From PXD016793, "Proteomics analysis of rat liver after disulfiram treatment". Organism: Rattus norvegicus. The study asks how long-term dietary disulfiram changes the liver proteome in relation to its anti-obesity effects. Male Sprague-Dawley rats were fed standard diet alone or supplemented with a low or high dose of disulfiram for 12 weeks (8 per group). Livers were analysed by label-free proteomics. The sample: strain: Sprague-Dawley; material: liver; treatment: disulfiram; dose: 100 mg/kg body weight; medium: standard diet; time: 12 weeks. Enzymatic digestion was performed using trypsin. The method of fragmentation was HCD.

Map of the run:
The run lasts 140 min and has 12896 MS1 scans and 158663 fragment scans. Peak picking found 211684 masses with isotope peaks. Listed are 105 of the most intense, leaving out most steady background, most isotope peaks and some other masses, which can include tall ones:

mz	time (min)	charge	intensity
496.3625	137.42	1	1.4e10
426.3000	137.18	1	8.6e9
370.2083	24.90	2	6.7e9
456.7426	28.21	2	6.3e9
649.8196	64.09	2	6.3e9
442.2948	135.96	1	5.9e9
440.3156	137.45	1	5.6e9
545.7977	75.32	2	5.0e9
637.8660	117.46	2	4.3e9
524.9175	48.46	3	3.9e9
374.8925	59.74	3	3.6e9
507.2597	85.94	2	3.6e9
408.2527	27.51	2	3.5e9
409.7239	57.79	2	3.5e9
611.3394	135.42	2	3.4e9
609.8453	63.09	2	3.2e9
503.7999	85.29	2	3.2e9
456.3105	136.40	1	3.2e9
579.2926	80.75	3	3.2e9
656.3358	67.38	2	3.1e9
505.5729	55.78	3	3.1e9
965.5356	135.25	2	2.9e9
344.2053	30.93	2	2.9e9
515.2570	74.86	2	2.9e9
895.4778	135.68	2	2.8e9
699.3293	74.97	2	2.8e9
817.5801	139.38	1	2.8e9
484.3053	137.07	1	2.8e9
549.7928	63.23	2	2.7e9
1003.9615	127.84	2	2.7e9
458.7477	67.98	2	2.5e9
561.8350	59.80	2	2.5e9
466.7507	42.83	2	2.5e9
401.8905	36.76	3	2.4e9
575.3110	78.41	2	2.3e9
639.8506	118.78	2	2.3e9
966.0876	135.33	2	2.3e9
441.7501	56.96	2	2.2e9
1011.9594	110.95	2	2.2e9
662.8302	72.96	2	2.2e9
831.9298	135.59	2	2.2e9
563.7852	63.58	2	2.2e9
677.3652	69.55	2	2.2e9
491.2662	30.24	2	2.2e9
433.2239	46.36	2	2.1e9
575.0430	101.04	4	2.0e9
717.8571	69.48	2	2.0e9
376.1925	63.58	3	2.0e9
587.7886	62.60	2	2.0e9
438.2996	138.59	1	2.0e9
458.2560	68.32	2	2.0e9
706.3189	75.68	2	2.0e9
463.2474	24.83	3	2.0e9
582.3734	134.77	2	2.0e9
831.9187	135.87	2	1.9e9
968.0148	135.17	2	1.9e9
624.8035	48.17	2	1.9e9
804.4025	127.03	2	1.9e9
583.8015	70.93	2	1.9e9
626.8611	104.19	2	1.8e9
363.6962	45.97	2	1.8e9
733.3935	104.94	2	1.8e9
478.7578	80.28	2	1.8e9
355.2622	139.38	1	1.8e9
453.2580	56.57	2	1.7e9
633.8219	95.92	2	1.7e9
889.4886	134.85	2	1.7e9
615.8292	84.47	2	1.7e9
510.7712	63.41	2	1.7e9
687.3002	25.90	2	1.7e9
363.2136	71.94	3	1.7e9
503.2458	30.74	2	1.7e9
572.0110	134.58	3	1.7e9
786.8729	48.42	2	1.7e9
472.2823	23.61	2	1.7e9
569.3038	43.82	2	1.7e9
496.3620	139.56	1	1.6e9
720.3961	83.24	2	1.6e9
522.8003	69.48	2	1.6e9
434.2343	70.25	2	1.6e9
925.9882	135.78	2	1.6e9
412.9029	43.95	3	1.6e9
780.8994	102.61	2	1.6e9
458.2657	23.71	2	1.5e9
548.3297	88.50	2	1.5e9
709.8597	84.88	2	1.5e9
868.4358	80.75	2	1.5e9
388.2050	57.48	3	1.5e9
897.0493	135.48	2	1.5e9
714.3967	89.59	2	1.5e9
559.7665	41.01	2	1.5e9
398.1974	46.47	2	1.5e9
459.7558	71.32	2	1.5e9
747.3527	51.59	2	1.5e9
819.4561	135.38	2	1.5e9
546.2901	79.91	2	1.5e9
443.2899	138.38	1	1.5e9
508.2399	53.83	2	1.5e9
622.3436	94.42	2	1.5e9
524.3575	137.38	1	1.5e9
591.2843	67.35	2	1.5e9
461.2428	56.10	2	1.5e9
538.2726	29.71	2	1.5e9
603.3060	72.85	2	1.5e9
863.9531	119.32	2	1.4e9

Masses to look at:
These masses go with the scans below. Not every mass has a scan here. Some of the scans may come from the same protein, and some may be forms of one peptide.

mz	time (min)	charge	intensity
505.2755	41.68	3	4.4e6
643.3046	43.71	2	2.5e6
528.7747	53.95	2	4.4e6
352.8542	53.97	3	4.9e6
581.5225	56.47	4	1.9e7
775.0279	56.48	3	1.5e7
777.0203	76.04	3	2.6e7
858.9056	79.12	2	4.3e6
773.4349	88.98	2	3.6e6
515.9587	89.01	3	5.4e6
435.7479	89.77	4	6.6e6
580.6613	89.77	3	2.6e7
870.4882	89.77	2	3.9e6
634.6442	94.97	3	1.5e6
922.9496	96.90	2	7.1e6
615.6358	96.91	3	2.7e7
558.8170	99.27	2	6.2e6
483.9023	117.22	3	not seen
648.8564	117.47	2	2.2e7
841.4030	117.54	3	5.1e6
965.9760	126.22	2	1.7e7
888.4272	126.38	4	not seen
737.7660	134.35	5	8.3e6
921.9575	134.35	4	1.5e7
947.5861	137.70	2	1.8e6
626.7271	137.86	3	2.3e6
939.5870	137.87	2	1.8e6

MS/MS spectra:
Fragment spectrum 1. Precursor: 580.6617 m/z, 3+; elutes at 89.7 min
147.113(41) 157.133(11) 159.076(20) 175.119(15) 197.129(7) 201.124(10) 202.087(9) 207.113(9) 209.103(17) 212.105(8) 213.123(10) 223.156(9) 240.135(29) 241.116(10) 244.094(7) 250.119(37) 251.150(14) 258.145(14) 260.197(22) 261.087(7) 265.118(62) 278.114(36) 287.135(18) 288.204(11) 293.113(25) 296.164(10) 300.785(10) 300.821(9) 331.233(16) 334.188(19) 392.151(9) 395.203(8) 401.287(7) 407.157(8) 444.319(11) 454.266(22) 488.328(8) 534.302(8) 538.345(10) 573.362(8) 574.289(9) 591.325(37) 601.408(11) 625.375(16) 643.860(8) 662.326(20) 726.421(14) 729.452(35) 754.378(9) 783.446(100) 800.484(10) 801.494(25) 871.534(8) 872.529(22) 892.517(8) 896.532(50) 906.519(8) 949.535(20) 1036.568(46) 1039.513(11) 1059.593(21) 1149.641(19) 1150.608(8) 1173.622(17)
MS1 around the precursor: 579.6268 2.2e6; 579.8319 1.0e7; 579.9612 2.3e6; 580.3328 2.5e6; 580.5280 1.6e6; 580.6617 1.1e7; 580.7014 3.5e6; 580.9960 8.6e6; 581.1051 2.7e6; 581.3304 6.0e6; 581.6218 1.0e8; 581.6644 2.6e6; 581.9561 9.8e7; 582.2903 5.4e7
Call: KEPVHLSGYGVELAIK
Confidence in the match: 99%
Matched peaks: 147.11 [y1], 240.14 [b2-18], 241.12 [b2-17], 258.15 [b2], 260.20 [y2], 278.11 [int(GYG)], 296.16 [b5^2], 331.23 [y3], 334.19 [int(PVH)], 395.20 [int(HLSG)], 444.32 [y4], 454.27 [b4], 534.30 [int(PVHLS)], 573.36 [y5], 591.33 [b5], 643.86 [y12^2], 729.45 [y7], 892.52 [y8], 949.54 [y9], 1036.57 [y10], 1149.64 [y11]
Likely co-fragmented peptide: YENYNYLGTSHLLR, charge 3, m/z 581.62; its peaks: 175.12 [y1], 288.20 [y2], 293.11 [b2], 401.29 [y3], 407.16 [b3], 538.35 [y4], 625.38 [y5], 726.42 [y6], 783.45 [y7], 896.53 [y8], 1059.59 [y9]

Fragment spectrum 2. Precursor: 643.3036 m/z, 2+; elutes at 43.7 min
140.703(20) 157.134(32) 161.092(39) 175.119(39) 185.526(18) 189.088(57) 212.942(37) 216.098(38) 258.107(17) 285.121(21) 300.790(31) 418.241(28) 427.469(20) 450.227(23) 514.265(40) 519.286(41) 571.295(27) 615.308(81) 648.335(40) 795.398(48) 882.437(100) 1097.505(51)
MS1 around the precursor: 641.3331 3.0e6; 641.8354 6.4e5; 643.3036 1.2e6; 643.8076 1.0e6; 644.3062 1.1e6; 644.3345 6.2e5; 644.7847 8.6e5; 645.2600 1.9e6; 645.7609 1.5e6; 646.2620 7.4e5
Call: TSSQSFETGSVR
Confidence in the match: 99%
Matched peaks: 161.09 [a2], 175.12 [y1], 189.09 [b2], 216.10 [int(SQ)], 258.11 [b3-18], 418.24 [y4], 519.29 [y5], 648.34 [y6], 795.40 [y7], 882.44 [y8], 1097.51 [y10]

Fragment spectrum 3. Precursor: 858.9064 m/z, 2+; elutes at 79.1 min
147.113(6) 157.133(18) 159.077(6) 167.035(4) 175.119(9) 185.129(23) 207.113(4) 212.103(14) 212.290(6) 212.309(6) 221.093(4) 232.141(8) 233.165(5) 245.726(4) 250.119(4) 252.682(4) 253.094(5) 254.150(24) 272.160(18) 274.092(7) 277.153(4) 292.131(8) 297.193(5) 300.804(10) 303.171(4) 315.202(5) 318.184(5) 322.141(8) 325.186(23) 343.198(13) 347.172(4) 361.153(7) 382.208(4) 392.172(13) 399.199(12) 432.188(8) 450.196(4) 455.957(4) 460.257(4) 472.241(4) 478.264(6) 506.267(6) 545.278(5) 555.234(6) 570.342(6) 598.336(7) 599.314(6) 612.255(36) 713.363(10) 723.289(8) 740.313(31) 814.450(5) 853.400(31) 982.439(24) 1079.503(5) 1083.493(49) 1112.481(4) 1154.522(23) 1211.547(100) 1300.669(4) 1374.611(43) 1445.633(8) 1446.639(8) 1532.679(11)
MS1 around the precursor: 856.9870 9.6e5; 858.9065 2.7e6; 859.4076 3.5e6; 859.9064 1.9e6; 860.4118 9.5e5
Call: LASAYGATELQGYC(+57.02)GR
Confidence in the match: 99%
Matched peaks: 157.13 [a2], 159.08 [int(AS)], 175.12 [y1], 185.13 [b2], 221.09 [int(YG)], 232.14 [y2], 254.15 [b3-18], 272.16 [b3], 292.13 [int(AYG)], 315.20 [a4], 322.14 [int(SAY)], 325.19 [b4-18], 343.20 [b4], 392.17 [y3], 472.24 [int(TELQ)], 478.26 [a5], 506.27 [b5], 545.28 [b6-18], 555.23 [y4], 612.26 [y5], 723.29 [y6-17], 740.31 [y6], 853.40 [y7], 982.44 [y8], 1083.49 [y9], 1154.52 [y10], 1211.55 [y11], 1374.61 [y12], 1445.63 [y13], 1446.64 [y13+i], 1532.68 [y14]

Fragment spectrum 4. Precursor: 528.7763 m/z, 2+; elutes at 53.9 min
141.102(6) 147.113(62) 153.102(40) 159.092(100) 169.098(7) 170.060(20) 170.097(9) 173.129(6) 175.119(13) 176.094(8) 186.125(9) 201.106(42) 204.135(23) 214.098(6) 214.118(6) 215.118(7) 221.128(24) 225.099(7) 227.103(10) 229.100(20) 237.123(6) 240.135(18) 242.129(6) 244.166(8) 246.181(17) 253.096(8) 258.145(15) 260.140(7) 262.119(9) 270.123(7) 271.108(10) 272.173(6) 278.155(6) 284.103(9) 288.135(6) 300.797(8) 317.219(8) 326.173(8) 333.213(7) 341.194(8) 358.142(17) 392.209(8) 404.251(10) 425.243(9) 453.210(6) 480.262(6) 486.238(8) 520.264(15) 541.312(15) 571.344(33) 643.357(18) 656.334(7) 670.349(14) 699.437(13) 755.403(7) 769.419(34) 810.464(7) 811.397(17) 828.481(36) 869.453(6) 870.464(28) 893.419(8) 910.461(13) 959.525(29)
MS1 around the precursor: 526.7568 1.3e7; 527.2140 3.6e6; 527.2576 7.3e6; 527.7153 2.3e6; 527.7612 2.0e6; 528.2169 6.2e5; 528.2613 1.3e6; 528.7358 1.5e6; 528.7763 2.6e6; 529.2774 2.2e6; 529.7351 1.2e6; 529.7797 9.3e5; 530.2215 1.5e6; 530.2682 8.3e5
Call: WTVEHSLGK
Confidence in the match: 99%
Matched peaks: 147.11 [y1], 159.09 [imm. W], 186.13 [y2-18], 204.14 [y2], 240.14 [int(SLG-18)], 258.15 [int(SLG)], 260.14 [a2], 270.12 [b2-18], 288.14 [b2], 317.22 [y3], 404.25 [y4], 453.21 [int(VEHS)], 520.26 [precursor-17^2], 541.31 [y5], 670.35 [y6], 769.42 [y7], 870.46 [y8]

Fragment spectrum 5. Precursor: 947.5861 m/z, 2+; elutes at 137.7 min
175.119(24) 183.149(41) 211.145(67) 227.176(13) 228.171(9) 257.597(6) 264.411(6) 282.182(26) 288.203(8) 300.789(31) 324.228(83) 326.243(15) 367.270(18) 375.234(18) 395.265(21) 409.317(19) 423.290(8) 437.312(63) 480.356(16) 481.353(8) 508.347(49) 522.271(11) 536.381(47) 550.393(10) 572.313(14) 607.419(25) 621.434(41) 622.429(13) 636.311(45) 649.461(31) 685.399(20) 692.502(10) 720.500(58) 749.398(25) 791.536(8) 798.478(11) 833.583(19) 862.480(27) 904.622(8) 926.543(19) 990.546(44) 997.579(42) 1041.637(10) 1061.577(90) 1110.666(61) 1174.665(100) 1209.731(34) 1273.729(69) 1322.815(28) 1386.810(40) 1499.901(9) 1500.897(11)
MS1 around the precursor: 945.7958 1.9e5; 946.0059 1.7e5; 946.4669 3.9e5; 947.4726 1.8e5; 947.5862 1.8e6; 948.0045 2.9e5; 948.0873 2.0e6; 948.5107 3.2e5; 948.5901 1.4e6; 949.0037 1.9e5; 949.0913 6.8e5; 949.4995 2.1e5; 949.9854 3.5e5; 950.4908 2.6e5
Call: LAPLLLVLAQLINM(+15.99)SLR
Confidence in the match: 99%
Matched peaks: 175.12 [y1], 183.15 [int(PL-28)], 211.15 [int(PL)], 227.18 [int(LL)], 282.18 [b3], 288.20 [y2], 324.23 [int(PLL)], 326.24 [int(LLV)], 367.27 [a4], 375.23 [y3], 395.27 [b4], 437.31 [int(PLLL)], 480.36 [a5], 508.35 [b5], 522.27 [y4], 536.38 [int(PLLLV)], 572.31 [y5-64], 621.43 [b6], 636.31 [y5], 649.46 [int(PLLLVL)], 685.40 [y12-17^2], 720.50 [b7], 749.40 [y6], 798.48 [y14-17^2], 833.58 [b8], 862.48 [y7], 904.62 [b9], 926.54 [y8-64], 990.55 [y8], 997.58 [y9-64], 1061.58 [y9], 1110.67 [y10-64], 1174.67 [y10], 1209.73 [y11-64], 1273.73 [y11], 1322.82 [y12-64], 1386.81 [y12], 1499.90 [y13], 1500.90 [y13+i]

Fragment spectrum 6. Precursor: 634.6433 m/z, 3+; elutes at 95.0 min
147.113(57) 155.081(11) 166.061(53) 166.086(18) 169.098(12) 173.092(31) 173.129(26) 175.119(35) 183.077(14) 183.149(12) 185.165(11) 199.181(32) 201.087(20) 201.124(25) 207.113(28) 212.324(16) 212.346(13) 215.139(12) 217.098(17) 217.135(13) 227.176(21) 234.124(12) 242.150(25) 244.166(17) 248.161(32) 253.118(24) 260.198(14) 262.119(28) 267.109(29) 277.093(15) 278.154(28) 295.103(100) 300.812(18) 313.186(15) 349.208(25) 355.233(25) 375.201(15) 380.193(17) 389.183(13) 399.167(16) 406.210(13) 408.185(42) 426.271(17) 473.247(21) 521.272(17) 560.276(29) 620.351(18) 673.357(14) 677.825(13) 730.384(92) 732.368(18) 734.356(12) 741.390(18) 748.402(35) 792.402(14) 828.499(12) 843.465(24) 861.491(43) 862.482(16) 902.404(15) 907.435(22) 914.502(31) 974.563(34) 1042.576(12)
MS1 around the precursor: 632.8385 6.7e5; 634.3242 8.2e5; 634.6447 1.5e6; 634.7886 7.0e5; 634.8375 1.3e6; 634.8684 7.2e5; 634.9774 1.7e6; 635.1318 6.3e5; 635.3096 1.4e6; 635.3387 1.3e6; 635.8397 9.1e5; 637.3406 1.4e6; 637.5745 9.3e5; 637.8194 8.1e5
Call: EAFSLFDK(+57.02)DGDGTITTK
Confidence in the match: 70%
Matched peaks: 147.11 [y1], 173.09 [a2], 183.08 [b2-18], 201.09 [b2], 248.16 [y2], 349.21 [y3], 677.83 [y12^2], 792.40 [y8], 907.44 [y9]

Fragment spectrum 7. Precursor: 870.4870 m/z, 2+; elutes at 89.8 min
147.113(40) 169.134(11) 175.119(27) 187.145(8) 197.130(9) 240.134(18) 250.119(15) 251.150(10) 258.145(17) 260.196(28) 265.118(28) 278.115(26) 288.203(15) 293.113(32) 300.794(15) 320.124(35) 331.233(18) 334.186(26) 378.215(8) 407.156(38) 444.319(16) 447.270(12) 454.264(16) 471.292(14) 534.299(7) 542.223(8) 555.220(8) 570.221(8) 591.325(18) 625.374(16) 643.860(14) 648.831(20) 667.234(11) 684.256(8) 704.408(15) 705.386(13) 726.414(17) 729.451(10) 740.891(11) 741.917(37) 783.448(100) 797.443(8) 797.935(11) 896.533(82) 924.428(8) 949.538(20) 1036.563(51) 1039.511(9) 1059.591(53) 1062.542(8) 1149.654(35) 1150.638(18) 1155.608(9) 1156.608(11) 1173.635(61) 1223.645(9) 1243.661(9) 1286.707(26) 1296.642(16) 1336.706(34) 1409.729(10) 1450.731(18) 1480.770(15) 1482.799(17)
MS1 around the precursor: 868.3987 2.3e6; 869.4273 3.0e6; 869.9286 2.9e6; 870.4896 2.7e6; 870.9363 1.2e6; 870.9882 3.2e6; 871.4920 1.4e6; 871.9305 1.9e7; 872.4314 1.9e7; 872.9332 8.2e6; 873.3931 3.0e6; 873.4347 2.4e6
Same neutral mass as scan 1, in a different charge state and at about the same time. Shared peaks include that scan's y2, y3, y4, y7, y9, y10, y11 and y12^2.
Call: KEPVHLSGYGVELAIK
Confidence in the match: 99%
Matched peaks: 147.11 [y1], 240.13 [b2-18], 258.15 [b2], 260.20 [y2], 278.12 [int(GYG)], 331.23 [y3], 334.19 [int(PVH)], 444.32 [y4], 447.27 [int(PVHL)], 454.26 [b4], 534.30 [int(PVHLS)], 591.33 [b5], 643.86 [y12^2], 648.83 [b12^2], 704.41 [b6], 729.45 [y7], 740.89 [b14^2], 741.92 [y14^2], 797.44 [b15^2], 797.94 [y15-17^2], 949.54 [y9], 1036.56 [y10], 1149.65 [y11], 1286.71 [y12], 1296.64 [b12], 1409.73 [b13], 1480.77 [b14]

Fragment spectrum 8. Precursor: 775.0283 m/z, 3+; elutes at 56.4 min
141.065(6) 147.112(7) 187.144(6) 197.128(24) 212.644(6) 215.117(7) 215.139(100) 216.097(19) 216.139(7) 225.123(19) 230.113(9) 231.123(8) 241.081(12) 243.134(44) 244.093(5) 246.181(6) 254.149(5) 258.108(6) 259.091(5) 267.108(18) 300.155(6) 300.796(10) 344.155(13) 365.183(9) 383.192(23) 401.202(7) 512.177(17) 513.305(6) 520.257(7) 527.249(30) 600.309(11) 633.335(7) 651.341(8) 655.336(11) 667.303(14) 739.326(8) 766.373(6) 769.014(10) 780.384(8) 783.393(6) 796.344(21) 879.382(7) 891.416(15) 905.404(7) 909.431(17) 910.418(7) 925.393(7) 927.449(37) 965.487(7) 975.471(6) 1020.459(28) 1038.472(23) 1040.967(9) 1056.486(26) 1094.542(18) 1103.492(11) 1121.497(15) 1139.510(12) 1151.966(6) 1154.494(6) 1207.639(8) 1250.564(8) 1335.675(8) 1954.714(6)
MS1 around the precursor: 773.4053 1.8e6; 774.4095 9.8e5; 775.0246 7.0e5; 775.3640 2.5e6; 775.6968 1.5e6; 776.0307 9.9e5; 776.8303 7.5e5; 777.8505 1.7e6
Call: ELGTLHEEETQEGSQKHEEL
Confidence in the match: 99%
Matched peaks: 215.14 [a2], 216.10 [int(SQ)], 225.12 [b2-18], 230.11 [int(TQ)], 241.08 [int(EE-18)], 243.13 [b2], 258.11 [int(QE)], 259.09 [int(EE)], 267.11 [int(HE)], 300.16 [b3], 383.19 [b4-18], 401.20 [b4], 527.25 [y4], 633.34 [b6-18], 651.34 [b6], 655.34 [y5], 766.37 [y6-17], 769.01 [precursor-18^3], 780.38 [b7], 783.39 [y6], 891.42 [b8-18], 905.40 [y15^2], 909.43 [b8], 910.42 [y8-17], 927.45 [y8], 1020.46 [b9-18], 1038.47 [b9], 1040.97 [y18^2], 1056.49 [y9], 1121.50 [b10-18], 1139.51 [b10], 1250.56 [b11-17]

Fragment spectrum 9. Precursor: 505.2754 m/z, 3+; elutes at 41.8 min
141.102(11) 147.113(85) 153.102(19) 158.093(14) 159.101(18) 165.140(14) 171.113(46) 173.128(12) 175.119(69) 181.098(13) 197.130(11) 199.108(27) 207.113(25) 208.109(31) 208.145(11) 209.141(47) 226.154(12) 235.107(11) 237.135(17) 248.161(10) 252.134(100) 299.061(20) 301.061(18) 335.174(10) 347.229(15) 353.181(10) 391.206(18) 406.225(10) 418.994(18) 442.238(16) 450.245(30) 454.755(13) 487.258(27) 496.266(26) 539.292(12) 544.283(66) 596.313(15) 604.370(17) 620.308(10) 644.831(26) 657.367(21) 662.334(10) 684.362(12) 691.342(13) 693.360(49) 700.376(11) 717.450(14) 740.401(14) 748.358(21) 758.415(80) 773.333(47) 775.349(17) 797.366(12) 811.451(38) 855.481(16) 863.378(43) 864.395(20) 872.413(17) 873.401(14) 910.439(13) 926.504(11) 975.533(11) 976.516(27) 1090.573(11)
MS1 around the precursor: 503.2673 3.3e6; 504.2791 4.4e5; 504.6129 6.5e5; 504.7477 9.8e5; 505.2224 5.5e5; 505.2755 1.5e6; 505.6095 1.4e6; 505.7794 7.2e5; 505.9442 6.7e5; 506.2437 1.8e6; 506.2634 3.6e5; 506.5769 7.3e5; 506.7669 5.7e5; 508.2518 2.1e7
Call: KPPTDEELKETVK
Confidence in the match: 99%
Matched peaks: 147.11 [y1], 153.10 [b3-18^2], 208.15 [b2-18], 226.15 [b2], 347.23 [y3], 539.29 [b5], 596.31 [y10^2], 604.37 [y5], 644.83 [y11^2], 684.36 [b12^2], 693.36 [y12^2], 717.45 [y6], 797.37 [b7], 910.44 [b8], 975.53 [y8], 1090.57 [y9]

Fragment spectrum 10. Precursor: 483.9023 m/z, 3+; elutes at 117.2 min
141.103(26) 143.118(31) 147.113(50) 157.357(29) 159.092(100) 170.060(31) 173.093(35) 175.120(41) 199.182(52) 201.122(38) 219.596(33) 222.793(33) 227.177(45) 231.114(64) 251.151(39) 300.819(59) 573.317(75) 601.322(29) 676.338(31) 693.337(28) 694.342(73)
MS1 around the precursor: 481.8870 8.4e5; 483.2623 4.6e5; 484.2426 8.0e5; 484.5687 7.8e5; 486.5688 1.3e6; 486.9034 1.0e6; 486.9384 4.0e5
Call: no peptide assigned

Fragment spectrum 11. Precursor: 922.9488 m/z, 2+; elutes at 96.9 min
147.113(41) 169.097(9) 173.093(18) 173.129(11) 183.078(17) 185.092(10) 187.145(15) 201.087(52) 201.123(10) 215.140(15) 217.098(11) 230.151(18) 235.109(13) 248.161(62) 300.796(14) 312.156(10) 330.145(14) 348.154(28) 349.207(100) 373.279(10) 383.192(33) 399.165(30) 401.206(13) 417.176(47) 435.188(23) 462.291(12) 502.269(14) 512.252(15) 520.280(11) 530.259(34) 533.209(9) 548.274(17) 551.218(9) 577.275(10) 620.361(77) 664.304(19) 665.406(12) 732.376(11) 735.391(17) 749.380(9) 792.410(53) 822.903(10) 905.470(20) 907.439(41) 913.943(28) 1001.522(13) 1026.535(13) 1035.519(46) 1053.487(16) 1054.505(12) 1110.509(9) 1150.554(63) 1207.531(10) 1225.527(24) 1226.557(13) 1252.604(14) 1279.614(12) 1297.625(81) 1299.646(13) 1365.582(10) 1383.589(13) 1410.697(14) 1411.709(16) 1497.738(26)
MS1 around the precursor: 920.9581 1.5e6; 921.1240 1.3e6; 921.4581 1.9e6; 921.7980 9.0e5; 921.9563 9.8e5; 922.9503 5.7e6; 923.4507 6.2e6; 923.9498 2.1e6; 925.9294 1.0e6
Call: EAFSLFDKDGDGTITTK
Confidence in the match: 99%
Matched peaks: 147.11 [y1], 173.09 [a2], 173.13 [int(SL-28)], 183.08 [b2-18], 187.15 [int(TI-28)], 201.09 [b2], 201.12 [int(SL)], 215.14 [int(TI)], 217.10 [int(FS-18)], 230.15 [y2-18], 235.11 [int(FS)], 248.16 [y2], 330.15 [b3-18], 348.15 [b3], 349.21 [y3], 417.18 [b4-18], 435.19 [b4], 462.29 [y4], 530.26 [b5-18], 548.27 [b5], 620.36 [y6], 735.39 [y7], 749.38 [y14^2], 792.41 [y8], 822.90 [y15^2], 907.44 [y9], 913.94 [precursor-18^2], 1035.52 [y10], 1053.49 [b9], 1110.51 [b10], 1150.55 [y11], 1207.53 [b11-18], 1225.53 [b11], 1279.61 [y12-18], 1297.63 [y12], 1365.58 [b13-18], 1383.59 [b13], 1410.70 [y13], 1411.71 [y13+i], 1497.74 [y14]

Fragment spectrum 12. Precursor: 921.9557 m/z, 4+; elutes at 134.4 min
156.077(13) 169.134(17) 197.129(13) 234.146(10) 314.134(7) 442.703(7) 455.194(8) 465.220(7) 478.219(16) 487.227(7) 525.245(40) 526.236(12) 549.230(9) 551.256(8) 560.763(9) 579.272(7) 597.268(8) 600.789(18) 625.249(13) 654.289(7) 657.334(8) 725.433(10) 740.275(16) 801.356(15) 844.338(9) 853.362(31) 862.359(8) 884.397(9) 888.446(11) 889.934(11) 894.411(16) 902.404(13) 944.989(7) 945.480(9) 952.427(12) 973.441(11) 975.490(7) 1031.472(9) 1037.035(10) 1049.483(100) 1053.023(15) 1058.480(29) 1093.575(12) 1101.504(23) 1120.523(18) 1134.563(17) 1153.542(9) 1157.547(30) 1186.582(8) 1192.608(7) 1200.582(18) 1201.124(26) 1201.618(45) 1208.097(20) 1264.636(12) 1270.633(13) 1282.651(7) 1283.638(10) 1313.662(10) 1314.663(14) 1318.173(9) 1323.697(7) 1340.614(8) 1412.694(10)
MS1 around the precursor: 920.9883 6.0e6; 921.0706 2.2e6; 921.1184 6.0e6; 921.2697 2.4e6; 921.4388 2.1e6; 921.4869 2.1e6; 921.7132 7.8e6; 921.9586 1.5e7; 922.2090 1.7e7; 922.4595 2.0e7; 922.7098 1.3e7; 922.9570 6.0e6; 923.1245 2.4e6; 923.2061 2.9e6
Call: YPSSNPESPVVIFYSEIGHEEFSNIHHQLISK
Confidence in the match: 90%
Matched peaks: 234.15 [y2], 314.13 [int(PES)], 549.23 [b5], 725.43 [y6], 844.34 [b8-18], 862.36 [b8], 888.45 [y15^2], 944.99 [y16^2], 1053.02 [y18^2], 1058.48 [b10], 1134.56 [y19^2], 1157.55 [b11], 1208.10 [y20^2], 1264.64 [y21^2], 1270.63 [b12]

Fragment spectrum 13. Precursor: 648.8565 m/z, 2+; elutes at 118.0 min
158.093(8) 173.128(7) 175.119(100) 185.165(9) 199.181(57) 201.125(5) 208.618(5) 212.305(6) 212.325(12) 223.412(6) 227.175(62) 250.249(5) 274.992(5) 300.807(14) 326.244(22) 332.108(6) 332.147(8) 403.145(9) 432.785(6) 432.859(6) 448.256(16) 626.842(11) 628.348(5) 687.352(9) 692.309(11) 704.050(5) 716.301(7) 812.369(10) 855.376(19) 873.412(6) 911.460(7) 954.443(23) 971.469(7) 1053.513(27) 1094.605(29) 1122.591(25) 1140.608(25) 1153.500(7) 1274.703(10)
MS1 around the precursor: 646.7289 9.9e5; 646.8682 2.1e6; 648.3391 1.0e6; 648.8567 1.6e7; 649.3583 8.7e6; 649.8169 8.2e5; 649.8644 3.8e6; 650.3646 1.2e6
Call: unidentified

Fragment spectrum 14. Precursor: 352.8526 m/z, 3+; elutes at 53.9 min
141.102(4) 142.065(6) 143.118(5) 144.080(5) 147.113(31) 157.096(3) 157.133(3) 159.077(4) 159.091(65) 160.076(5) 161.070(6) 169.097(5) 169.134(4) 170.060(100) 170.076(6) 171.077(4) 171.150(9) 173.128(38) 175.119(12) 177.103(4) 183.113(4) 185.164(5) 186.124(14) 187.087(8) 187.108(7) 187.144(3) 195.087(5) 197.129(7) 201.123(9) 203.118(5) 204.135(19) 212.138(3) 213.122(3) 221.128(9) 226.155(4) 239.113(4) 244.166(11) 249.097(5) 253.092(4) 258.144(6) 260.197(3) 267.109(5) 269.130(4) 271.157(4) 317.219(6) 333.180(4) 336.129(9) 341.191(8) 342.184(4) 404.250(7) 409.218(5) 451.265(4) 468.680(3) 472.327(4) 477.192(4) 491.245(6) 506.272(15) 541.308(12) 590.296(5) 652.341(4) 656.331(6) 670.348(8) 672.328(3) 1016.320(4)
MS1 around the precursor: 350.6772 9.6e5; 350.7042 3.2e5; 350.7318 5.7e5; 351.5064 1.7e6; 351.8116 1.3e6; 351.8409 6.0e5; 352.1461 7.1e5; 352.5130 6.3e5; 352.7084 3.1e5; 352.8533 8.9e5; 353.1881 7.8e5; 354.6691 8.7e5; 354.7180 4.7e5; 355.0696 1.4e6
Same neutral mass as scan 4, at another charge and at about the same time. The peaks in common include scan 4's y1, y2, y3, y4, y5 and y6.
Call: WTVEHSLGK
Confidence in the match: 99%
Matched peaks: 147.11 [y1], 159.09 [imm. W], 186.12 [y2-18], 187.11 [y2-17], 204.14 [y2], 258.14 [int(SLG)], 271.16 [y5^2], 317.22 [y3], 404.25 [y4], 541.31 [y5], 652.34 [y6-18], 670.35 [y6]

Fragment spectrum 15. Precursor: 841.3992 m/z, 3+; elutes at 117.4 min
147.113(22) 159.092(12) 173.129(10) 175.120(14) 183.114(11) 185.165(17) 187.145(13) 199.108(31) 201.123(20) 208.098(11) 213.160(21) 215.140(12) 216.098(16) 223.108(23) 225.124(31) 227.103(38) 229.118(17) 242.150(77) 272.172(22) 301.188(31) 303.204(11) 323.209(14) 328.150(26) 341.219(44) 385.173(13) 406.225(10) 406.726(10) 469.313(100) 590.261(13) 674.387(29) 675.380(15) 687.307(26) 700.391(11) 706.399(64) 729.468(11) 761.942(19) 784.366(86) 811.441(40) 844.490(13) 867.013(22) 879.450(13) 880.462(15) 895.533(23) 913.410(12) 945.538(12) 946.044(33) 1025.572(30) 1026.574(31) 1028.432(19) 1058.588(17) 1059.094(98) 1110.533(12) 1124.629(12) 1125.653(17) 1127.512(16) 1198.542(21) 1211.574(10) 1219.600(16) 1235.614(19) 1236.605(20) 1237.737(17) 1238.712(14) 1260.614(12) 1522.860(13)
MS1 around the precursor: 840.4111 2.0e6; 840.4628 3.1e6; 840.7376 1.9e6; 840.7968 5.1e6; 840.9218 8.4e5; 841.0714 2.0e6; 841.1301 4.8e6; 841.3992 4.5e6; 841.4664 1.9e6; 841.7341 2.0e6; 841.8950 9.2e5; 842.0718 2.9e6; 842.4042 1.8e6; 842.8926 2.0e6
Call: SYSASIQAFQQIAVDEPPPEGC(+57.02)K
Confidence in the match: 90%
Matched peaks: 147.11 [y1], 223.11 [a2], 590.26 [y5], 687.31 [y6], 784.37 [y7], 913.41 [y8], 1028.43 [y9], 1127.51 [y10], 1198.54 [y11], 1211.57 [b11]

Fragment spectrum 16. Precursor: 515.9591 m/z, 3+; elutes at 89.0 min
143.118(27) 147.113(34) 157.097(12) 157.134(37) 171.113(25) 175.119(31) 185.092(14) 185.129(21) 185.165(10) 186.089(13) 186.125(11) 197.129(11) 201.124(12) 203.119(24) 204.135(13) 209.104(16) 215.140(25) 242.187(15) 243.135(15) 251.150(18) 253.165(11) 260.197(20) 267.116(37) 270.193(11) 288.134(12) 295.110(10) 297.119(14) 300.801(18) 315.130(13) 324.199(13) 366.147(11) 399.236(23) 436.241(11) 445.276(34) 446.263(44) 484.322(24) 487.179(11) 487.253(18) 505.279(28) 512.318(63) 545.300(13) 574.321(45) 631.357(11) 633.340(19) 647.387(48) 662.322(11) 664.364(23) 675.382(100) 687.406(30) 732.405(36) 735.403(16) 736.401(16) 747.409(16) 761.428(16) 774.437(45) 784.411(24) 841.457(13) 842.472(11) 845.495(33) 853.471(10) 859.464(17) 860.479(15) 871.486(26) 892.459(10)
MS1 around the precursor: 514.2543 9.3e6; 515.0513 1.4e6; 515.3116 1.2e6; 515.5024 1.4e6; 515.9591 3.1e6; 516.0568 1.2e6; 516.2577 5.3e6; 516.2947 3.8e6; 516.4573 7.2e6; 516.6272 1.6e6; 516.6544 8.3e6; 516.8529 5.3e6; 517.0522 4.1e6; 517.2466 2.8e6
Call: LRELYPSLEGQLK
Confidence in the match: 99%
Matched peaks: 147.11 [y1], 242.19 [y2-18], 253.17 [b2-17], 260.20 [y2], 270.19 [b2], 297.12 [int(EGQ-18)], 315.13 [int(EGQ)], 399.24 [b3], 445.28 [y4], 484.32 [a4], 512.32 [b4], 574.32 [y5], 647.39 [a5], 675.38 [b5], 687.41 [y6], 774.44 [y7], 841.46 [b7-18], 853.47 [y8-18], 859.46 [b7], 871.49 [y8]

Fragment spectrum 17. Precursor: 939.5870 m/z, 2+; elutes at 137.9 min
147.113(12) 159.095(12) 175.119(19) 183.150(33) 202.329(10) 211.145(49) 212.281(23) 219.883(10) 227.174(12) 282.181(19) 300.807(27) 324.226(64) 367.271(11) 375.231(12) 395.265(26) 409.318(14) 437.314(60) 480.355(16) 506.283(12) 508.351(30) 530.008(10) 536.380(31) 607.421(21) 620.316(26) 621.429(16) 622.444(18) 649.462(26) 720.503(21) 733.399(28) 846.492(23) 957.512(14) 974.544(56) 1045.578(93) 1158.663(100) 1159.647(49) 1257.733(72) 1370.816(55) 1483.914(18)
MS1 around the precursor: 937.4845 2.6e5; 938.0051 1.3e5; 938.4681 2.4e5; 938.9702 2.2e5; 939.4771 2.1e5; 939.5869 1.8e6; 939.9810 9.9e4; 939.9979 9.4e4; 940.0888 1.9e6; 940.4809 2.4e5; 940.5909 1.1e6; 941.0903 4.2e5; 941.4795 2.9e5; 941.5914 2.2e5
Against scan 5, the neutral mass is about 16.00 Da lighter. The peaks in common include that scan's b3, b4, b5, b6, b7, y1 and y3. Shifted by that mass: that scan's y4 to 506.28, y5 to 620.32, y6 to 733.40, y7 to 846.49, y8 to 974.54.
Call: LAPLLLVLAQLINMSLR
Confidence in the match: 99%
Matched peaks: 175.12 [y1], 183.15 [int(PL-28)], 211.15 [int(PL)], 227.17 [int(LL)], 282.18 [b3], 324.23 [int(PLL)], 367.27 [a4], 375.23 [y3], 395.27 [b4], 437.31 [int(PLLL)], 480.36 [a5], 506.28 [y4], 508.35 [b5], 536.38 [int(PLLLV)], 620.32 [y5], 621.43 [b6], 649.46 [int(PLLLVL)], 720.50 [b7], 733.40 [y6], 846.49 [y7], 957.51 [y8-17], 974.54 [y8], 1045.58 [y9], 1158.66 [y10], 1257.73 [y11], 1370.82 [y12], 1483.91 [y13]

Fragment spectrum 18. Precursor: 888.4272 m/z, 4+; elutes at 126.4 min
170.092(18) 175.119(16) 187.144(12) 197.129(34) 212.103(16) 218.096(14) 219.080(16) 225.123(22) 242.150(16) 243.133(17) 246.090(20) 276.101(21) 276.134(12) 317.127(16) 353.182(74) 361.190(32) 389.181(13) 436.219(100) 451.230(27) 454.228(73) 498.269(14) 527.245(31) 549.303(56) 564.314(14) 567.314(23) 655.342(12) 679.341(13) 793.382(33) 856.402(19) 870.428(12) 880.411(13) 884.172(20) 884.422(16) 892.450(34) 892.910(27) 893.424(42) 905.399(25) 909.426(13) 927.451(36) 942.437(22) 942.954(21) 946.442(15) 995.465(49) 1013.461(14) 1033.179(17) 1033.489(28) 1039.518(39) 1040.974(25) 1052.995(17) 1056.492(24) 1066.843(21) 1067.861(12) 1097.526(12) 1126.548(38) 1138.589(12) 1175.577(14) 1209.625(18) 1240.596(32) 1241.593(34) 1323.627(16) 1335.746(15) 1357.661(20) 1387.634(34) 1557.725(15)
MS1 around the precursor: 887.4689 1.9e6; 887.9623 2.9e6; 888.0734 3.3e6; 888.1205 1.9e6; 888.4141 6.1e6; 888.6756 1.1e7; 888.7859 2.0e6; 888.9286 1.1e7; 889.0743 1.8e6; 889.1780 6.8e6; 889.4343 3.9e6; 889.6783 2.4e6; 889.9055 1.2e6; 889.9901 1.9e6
Against scan 8, the neutral mass is about 1227.62 Da heavier. Recurring here: scan 8's y4, y5, y8, y9, y15^2 and y18^2.
Call: (-17.03)-QLQTLFQEEKELGTLHEEETQEGSQKHEEL
Confidence in the match: 90%
Matched peaks: 197.13 [a2], 225.12 [b2], 242.15 [int(LQ)], 243.13 [y2-18], 276.13 [int(FQ)], 353.18 [b3], 436.22 [b4-18], 454.23 [b4], 527.25 [y4], 549.30 [b5-18], 567.31 [b5], 655.34 [y5], 679.34 [b11^2], 870.43 [y7], 884.17 [precursor-17^4], 884.42 [precursor-17^4+i], 905.40 [y15^2], 927.45 [y8], 946.44 [y24^3], 995.47 [y25^3], 1040.97 [y18^2], 1056.49 [y9], 1066.84 [y27^3], 1097.53 [y19^2], 1357.66 [b11]

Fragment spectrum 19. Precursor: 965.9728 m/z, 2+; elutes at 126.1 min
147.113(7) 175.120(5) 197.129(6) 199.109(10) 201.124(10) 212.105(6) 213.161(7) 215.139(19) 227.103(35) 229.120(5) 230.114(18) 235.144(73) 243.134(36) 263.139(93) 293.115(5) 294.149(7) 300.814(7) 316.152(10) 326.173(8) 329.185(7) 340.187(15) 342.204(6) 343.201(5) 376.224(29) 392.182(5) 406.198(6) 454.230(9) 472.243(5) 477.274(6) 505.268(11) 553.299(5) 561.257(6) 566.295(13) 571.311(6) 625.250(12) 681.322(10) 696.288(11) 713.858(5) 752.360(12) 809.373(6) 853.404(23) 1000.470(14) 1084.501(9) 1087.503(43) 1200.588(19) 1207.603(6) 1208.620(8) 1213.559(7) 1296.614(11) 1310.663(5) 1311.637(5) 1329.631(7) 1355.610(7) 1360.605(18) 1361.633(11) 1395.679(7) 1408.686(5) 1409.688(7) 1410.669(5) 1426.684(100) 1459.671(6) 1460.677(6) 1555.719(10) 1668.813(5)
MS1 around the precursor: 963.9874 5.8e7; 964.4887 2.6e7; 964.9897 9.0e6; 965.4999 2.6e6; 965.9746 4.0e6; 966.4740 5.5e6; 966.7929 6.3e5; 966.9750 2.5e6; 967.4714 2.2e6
Call: YVLEPEISFTADNSFAK
Confidence in the match: 99%
Matched peaks: 147.11 [y1], 199.11 [int(EP-28)], 201.12 [y2-17], 213.16 [int(VL)], 215.14 [int(LE-28)], 227.10 [int(EP)], 235.14 [a2], 243.13 [int(LE)], 263.14 [b2], 340.19 [int(LEP)], 342.20 [int(VLE)], 376.22 [b3], 477.27 [a4], 505.27 [b4], 566.30 [y5], 681.32 [y6], 752.36 [y7], 853.40 [y8], 1000.47 [y9], 1087.50 [y10], 1200.59 [y11], 1311.64 [y12-18], 1329.63 [y12], 1408.69 [y13-18], 1409.69 [y13-18+i], 1426.68 [y13], 1555.72 [y14], 1668.81 [y15]

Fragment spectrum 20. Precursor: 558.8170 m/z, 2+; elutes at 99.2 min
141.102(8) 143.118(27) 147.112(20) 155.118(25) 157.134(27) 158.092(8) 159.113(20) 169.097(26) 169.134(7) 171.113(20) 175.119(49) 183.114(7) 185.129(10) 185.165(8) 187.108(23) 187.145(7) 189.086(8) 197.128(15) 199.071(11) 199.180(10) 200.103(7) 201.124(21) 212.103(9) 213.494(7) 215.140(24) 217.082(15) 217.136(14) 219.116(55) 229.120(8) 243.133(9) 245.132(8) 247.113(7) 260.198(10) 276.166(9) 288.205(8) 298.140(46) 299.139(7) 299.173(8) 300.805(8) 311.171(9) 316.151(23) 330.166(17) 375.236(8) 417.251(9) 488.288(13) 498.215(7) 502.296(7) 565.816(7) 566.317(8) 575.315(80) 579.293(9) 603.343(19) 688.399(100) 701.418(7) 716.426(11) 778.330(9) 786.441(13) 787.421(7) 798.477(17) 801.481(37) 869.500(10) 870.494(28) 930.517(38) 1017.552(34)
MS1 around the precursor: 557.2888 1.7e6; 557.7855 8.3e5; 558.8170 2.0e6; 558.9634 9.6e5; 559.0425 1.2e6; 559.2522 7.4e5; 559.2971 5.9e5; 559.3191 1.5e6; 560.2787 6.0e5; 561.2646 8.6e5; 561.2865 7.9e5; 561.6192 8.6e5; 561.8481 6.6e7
Call: VSEILSALER
Confidence in the match: 99%
Matched peaks: 157.13 [int(AL-28)], 158.09 [y1-17], 159.11 [a2], 169.10 [b2-18], 175.12 [y1], 183.11 [int(LS-18)], 185.13 [int(AL)], 187.11 [b2], 189.09 [int(SE-28)], 199.07 [int(SE-18)], 201.12 [int(LS)], 215.14 [int(EI-28)], 217.08 [int(SE)], 243.13 [int(EI)], 298.14 [b3-18], 316.15 [b3], 330.17 [int(SEI)], 417.25 [y3], 488.29 [y4], 575.32 [y5], 688.40 [y6], 801.48 [y7], 930.52 [y8], 1017.55 [y9]

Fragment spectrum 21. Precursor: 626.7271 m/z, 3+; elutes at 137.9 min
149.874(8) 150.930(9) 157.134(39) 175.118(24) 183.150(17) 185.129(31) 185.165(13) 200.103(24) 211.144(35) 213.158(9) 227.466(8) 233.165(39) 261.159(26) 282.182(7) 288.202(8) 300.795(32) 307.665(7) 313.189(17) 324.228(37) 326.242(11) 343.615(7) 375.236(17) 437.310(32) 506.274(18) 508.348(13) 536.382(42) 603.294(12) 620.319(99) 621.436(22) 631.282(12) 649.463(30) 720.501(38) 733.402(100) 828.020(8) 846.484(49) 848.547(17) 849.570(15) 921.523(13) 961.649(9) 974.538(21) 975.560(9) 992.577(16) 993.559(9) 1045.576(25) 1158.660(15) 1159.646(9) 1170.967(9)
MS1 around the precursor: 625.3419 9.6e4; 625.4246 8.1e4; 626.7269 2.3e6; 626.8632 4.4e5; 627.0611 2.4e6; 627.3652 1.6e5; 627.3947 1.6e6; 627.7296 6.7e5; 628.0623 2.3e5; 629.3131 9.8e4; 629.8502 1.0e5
The same neutral mass as scan 17, at another charge and at about the same time. Recurring here: that scan's y3, y4, y5, y6, y7, y8, y9 and y10.
Call: LAPLLLVLAQLINMSLR
Confidence in the match: 99%
Matched peaks: 157.13 [a2], 175.12 [y1], 183.15 [int(PL-28)], 185.13 [b2], 185.17 [int(LV-28)], 200.10 [int(AQ)], 211.14 [int(PL)], 213.16 [int(LV)], 282.18 [b3], 288.20 [y2], 313.19 [int(LAQ)], 324.23 [int(PLL)], 326.24 [int(LLV)], 375.24 [y3], 437.31 [int(PLLL)], 506.27 [y4], 508.35 [b5], 536.38 [int(PLLLV)], 603.29 [y5-17], 620.32 [y5], 621.44 [b6], 649.46 [int(PLLLVL)], 720.50 [b7], 733.40 [y6], 846.48 [y7], 974.54 [y8], 1045.58 [y9], 1158.66 [y10]

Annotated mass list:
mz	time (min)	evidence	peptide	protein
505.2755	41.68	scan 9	KPPTDEELKETVK	Dek
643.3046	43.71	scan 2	TSSQSFETGSVR	Ngly1
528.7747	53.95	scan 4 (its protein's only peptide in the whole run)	WTVEHSLGK	Uqcc4 (rests on one peptide)
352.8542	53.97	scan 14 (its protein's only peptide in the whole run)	WTVEHSLGK	Uqcc4 (rests on one peptide)
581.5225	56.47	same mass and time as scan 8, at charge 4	ELGTLHEEETQEGSQKHEEL	Uggt1
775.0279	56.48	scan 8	ELGTLHEEETQEGSQKHEEL	Uggt1
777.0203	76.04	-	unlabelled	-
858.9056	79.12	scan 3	LASAYGATELQGYC(+57.02)GR	Lgals3bp
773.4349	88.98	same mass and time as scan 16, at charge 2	LRELYPSLEGQLK	Uggt1
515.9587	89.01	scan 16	LRELYPSLEGQLK	Uggt1
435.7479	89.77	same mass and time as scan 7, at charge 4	KEPVHLSGYGVELAIK	Uggt1
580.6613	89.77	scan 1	KEPVHLSGYGVELAIK	Uggt1
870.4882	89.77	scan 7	KEPVHLSGYGVELAIK	Uggt1
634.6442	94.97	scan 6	EAFSLFDK(+57.02)DGDGTITTK (uncertain)	Calm1, if the peptide is right
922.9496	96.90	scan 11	EAFSLFDKDGDGTITTK	Calm1
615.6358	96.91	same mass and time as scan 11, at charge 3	EAFSLFDKDGDGTITTK	Calm1
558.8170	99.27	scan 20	VSEILSALER	Emilin1
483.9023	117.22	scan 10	unlabelled	-
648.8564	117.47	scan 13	unlabelled	-
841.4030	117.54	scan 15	SYSASIQAFQQIAVDEPPPEGC(+57.02)K	Uggt1
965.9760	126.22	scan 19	YVLEPEISFTADNSFAK	Uggt1
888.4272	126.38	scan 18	(-17.03)-QLQTLFQEEKELGTLHEEETQEGSQKHEEL	Uggt1
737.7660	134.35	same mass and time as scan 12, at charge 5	YPSSNPESPVVIFYSEIGHEEFSNIHHQLISK	Uggt1
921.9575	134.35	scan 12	YPSSNPESPVVIFYSEIGHEEFSNIHHQLISK	Uggt1
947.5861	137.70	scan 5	LAPLLLVLAQLINM(+15.99)SLR	Uggt1
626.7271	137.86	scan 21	LAPLLLVLAQLINMSLR	Uggt1
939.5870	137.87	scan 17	LAPLLLVLAQLINMSLR	Uggt1

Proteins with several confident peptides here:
- Scans 1, 5, 7, 8, 12, 15, 16, 17, 18, 19 and 21: 8 peptides of UDP-glucose:glycoprotein glucosyltransferase 1 (Uggt1, Q9JLA3). These scans cover residues 126-148, 186-217, 236-251, 290-302, 1003-1019, 1039-1055 and 1522-1551 of its 1551 residues.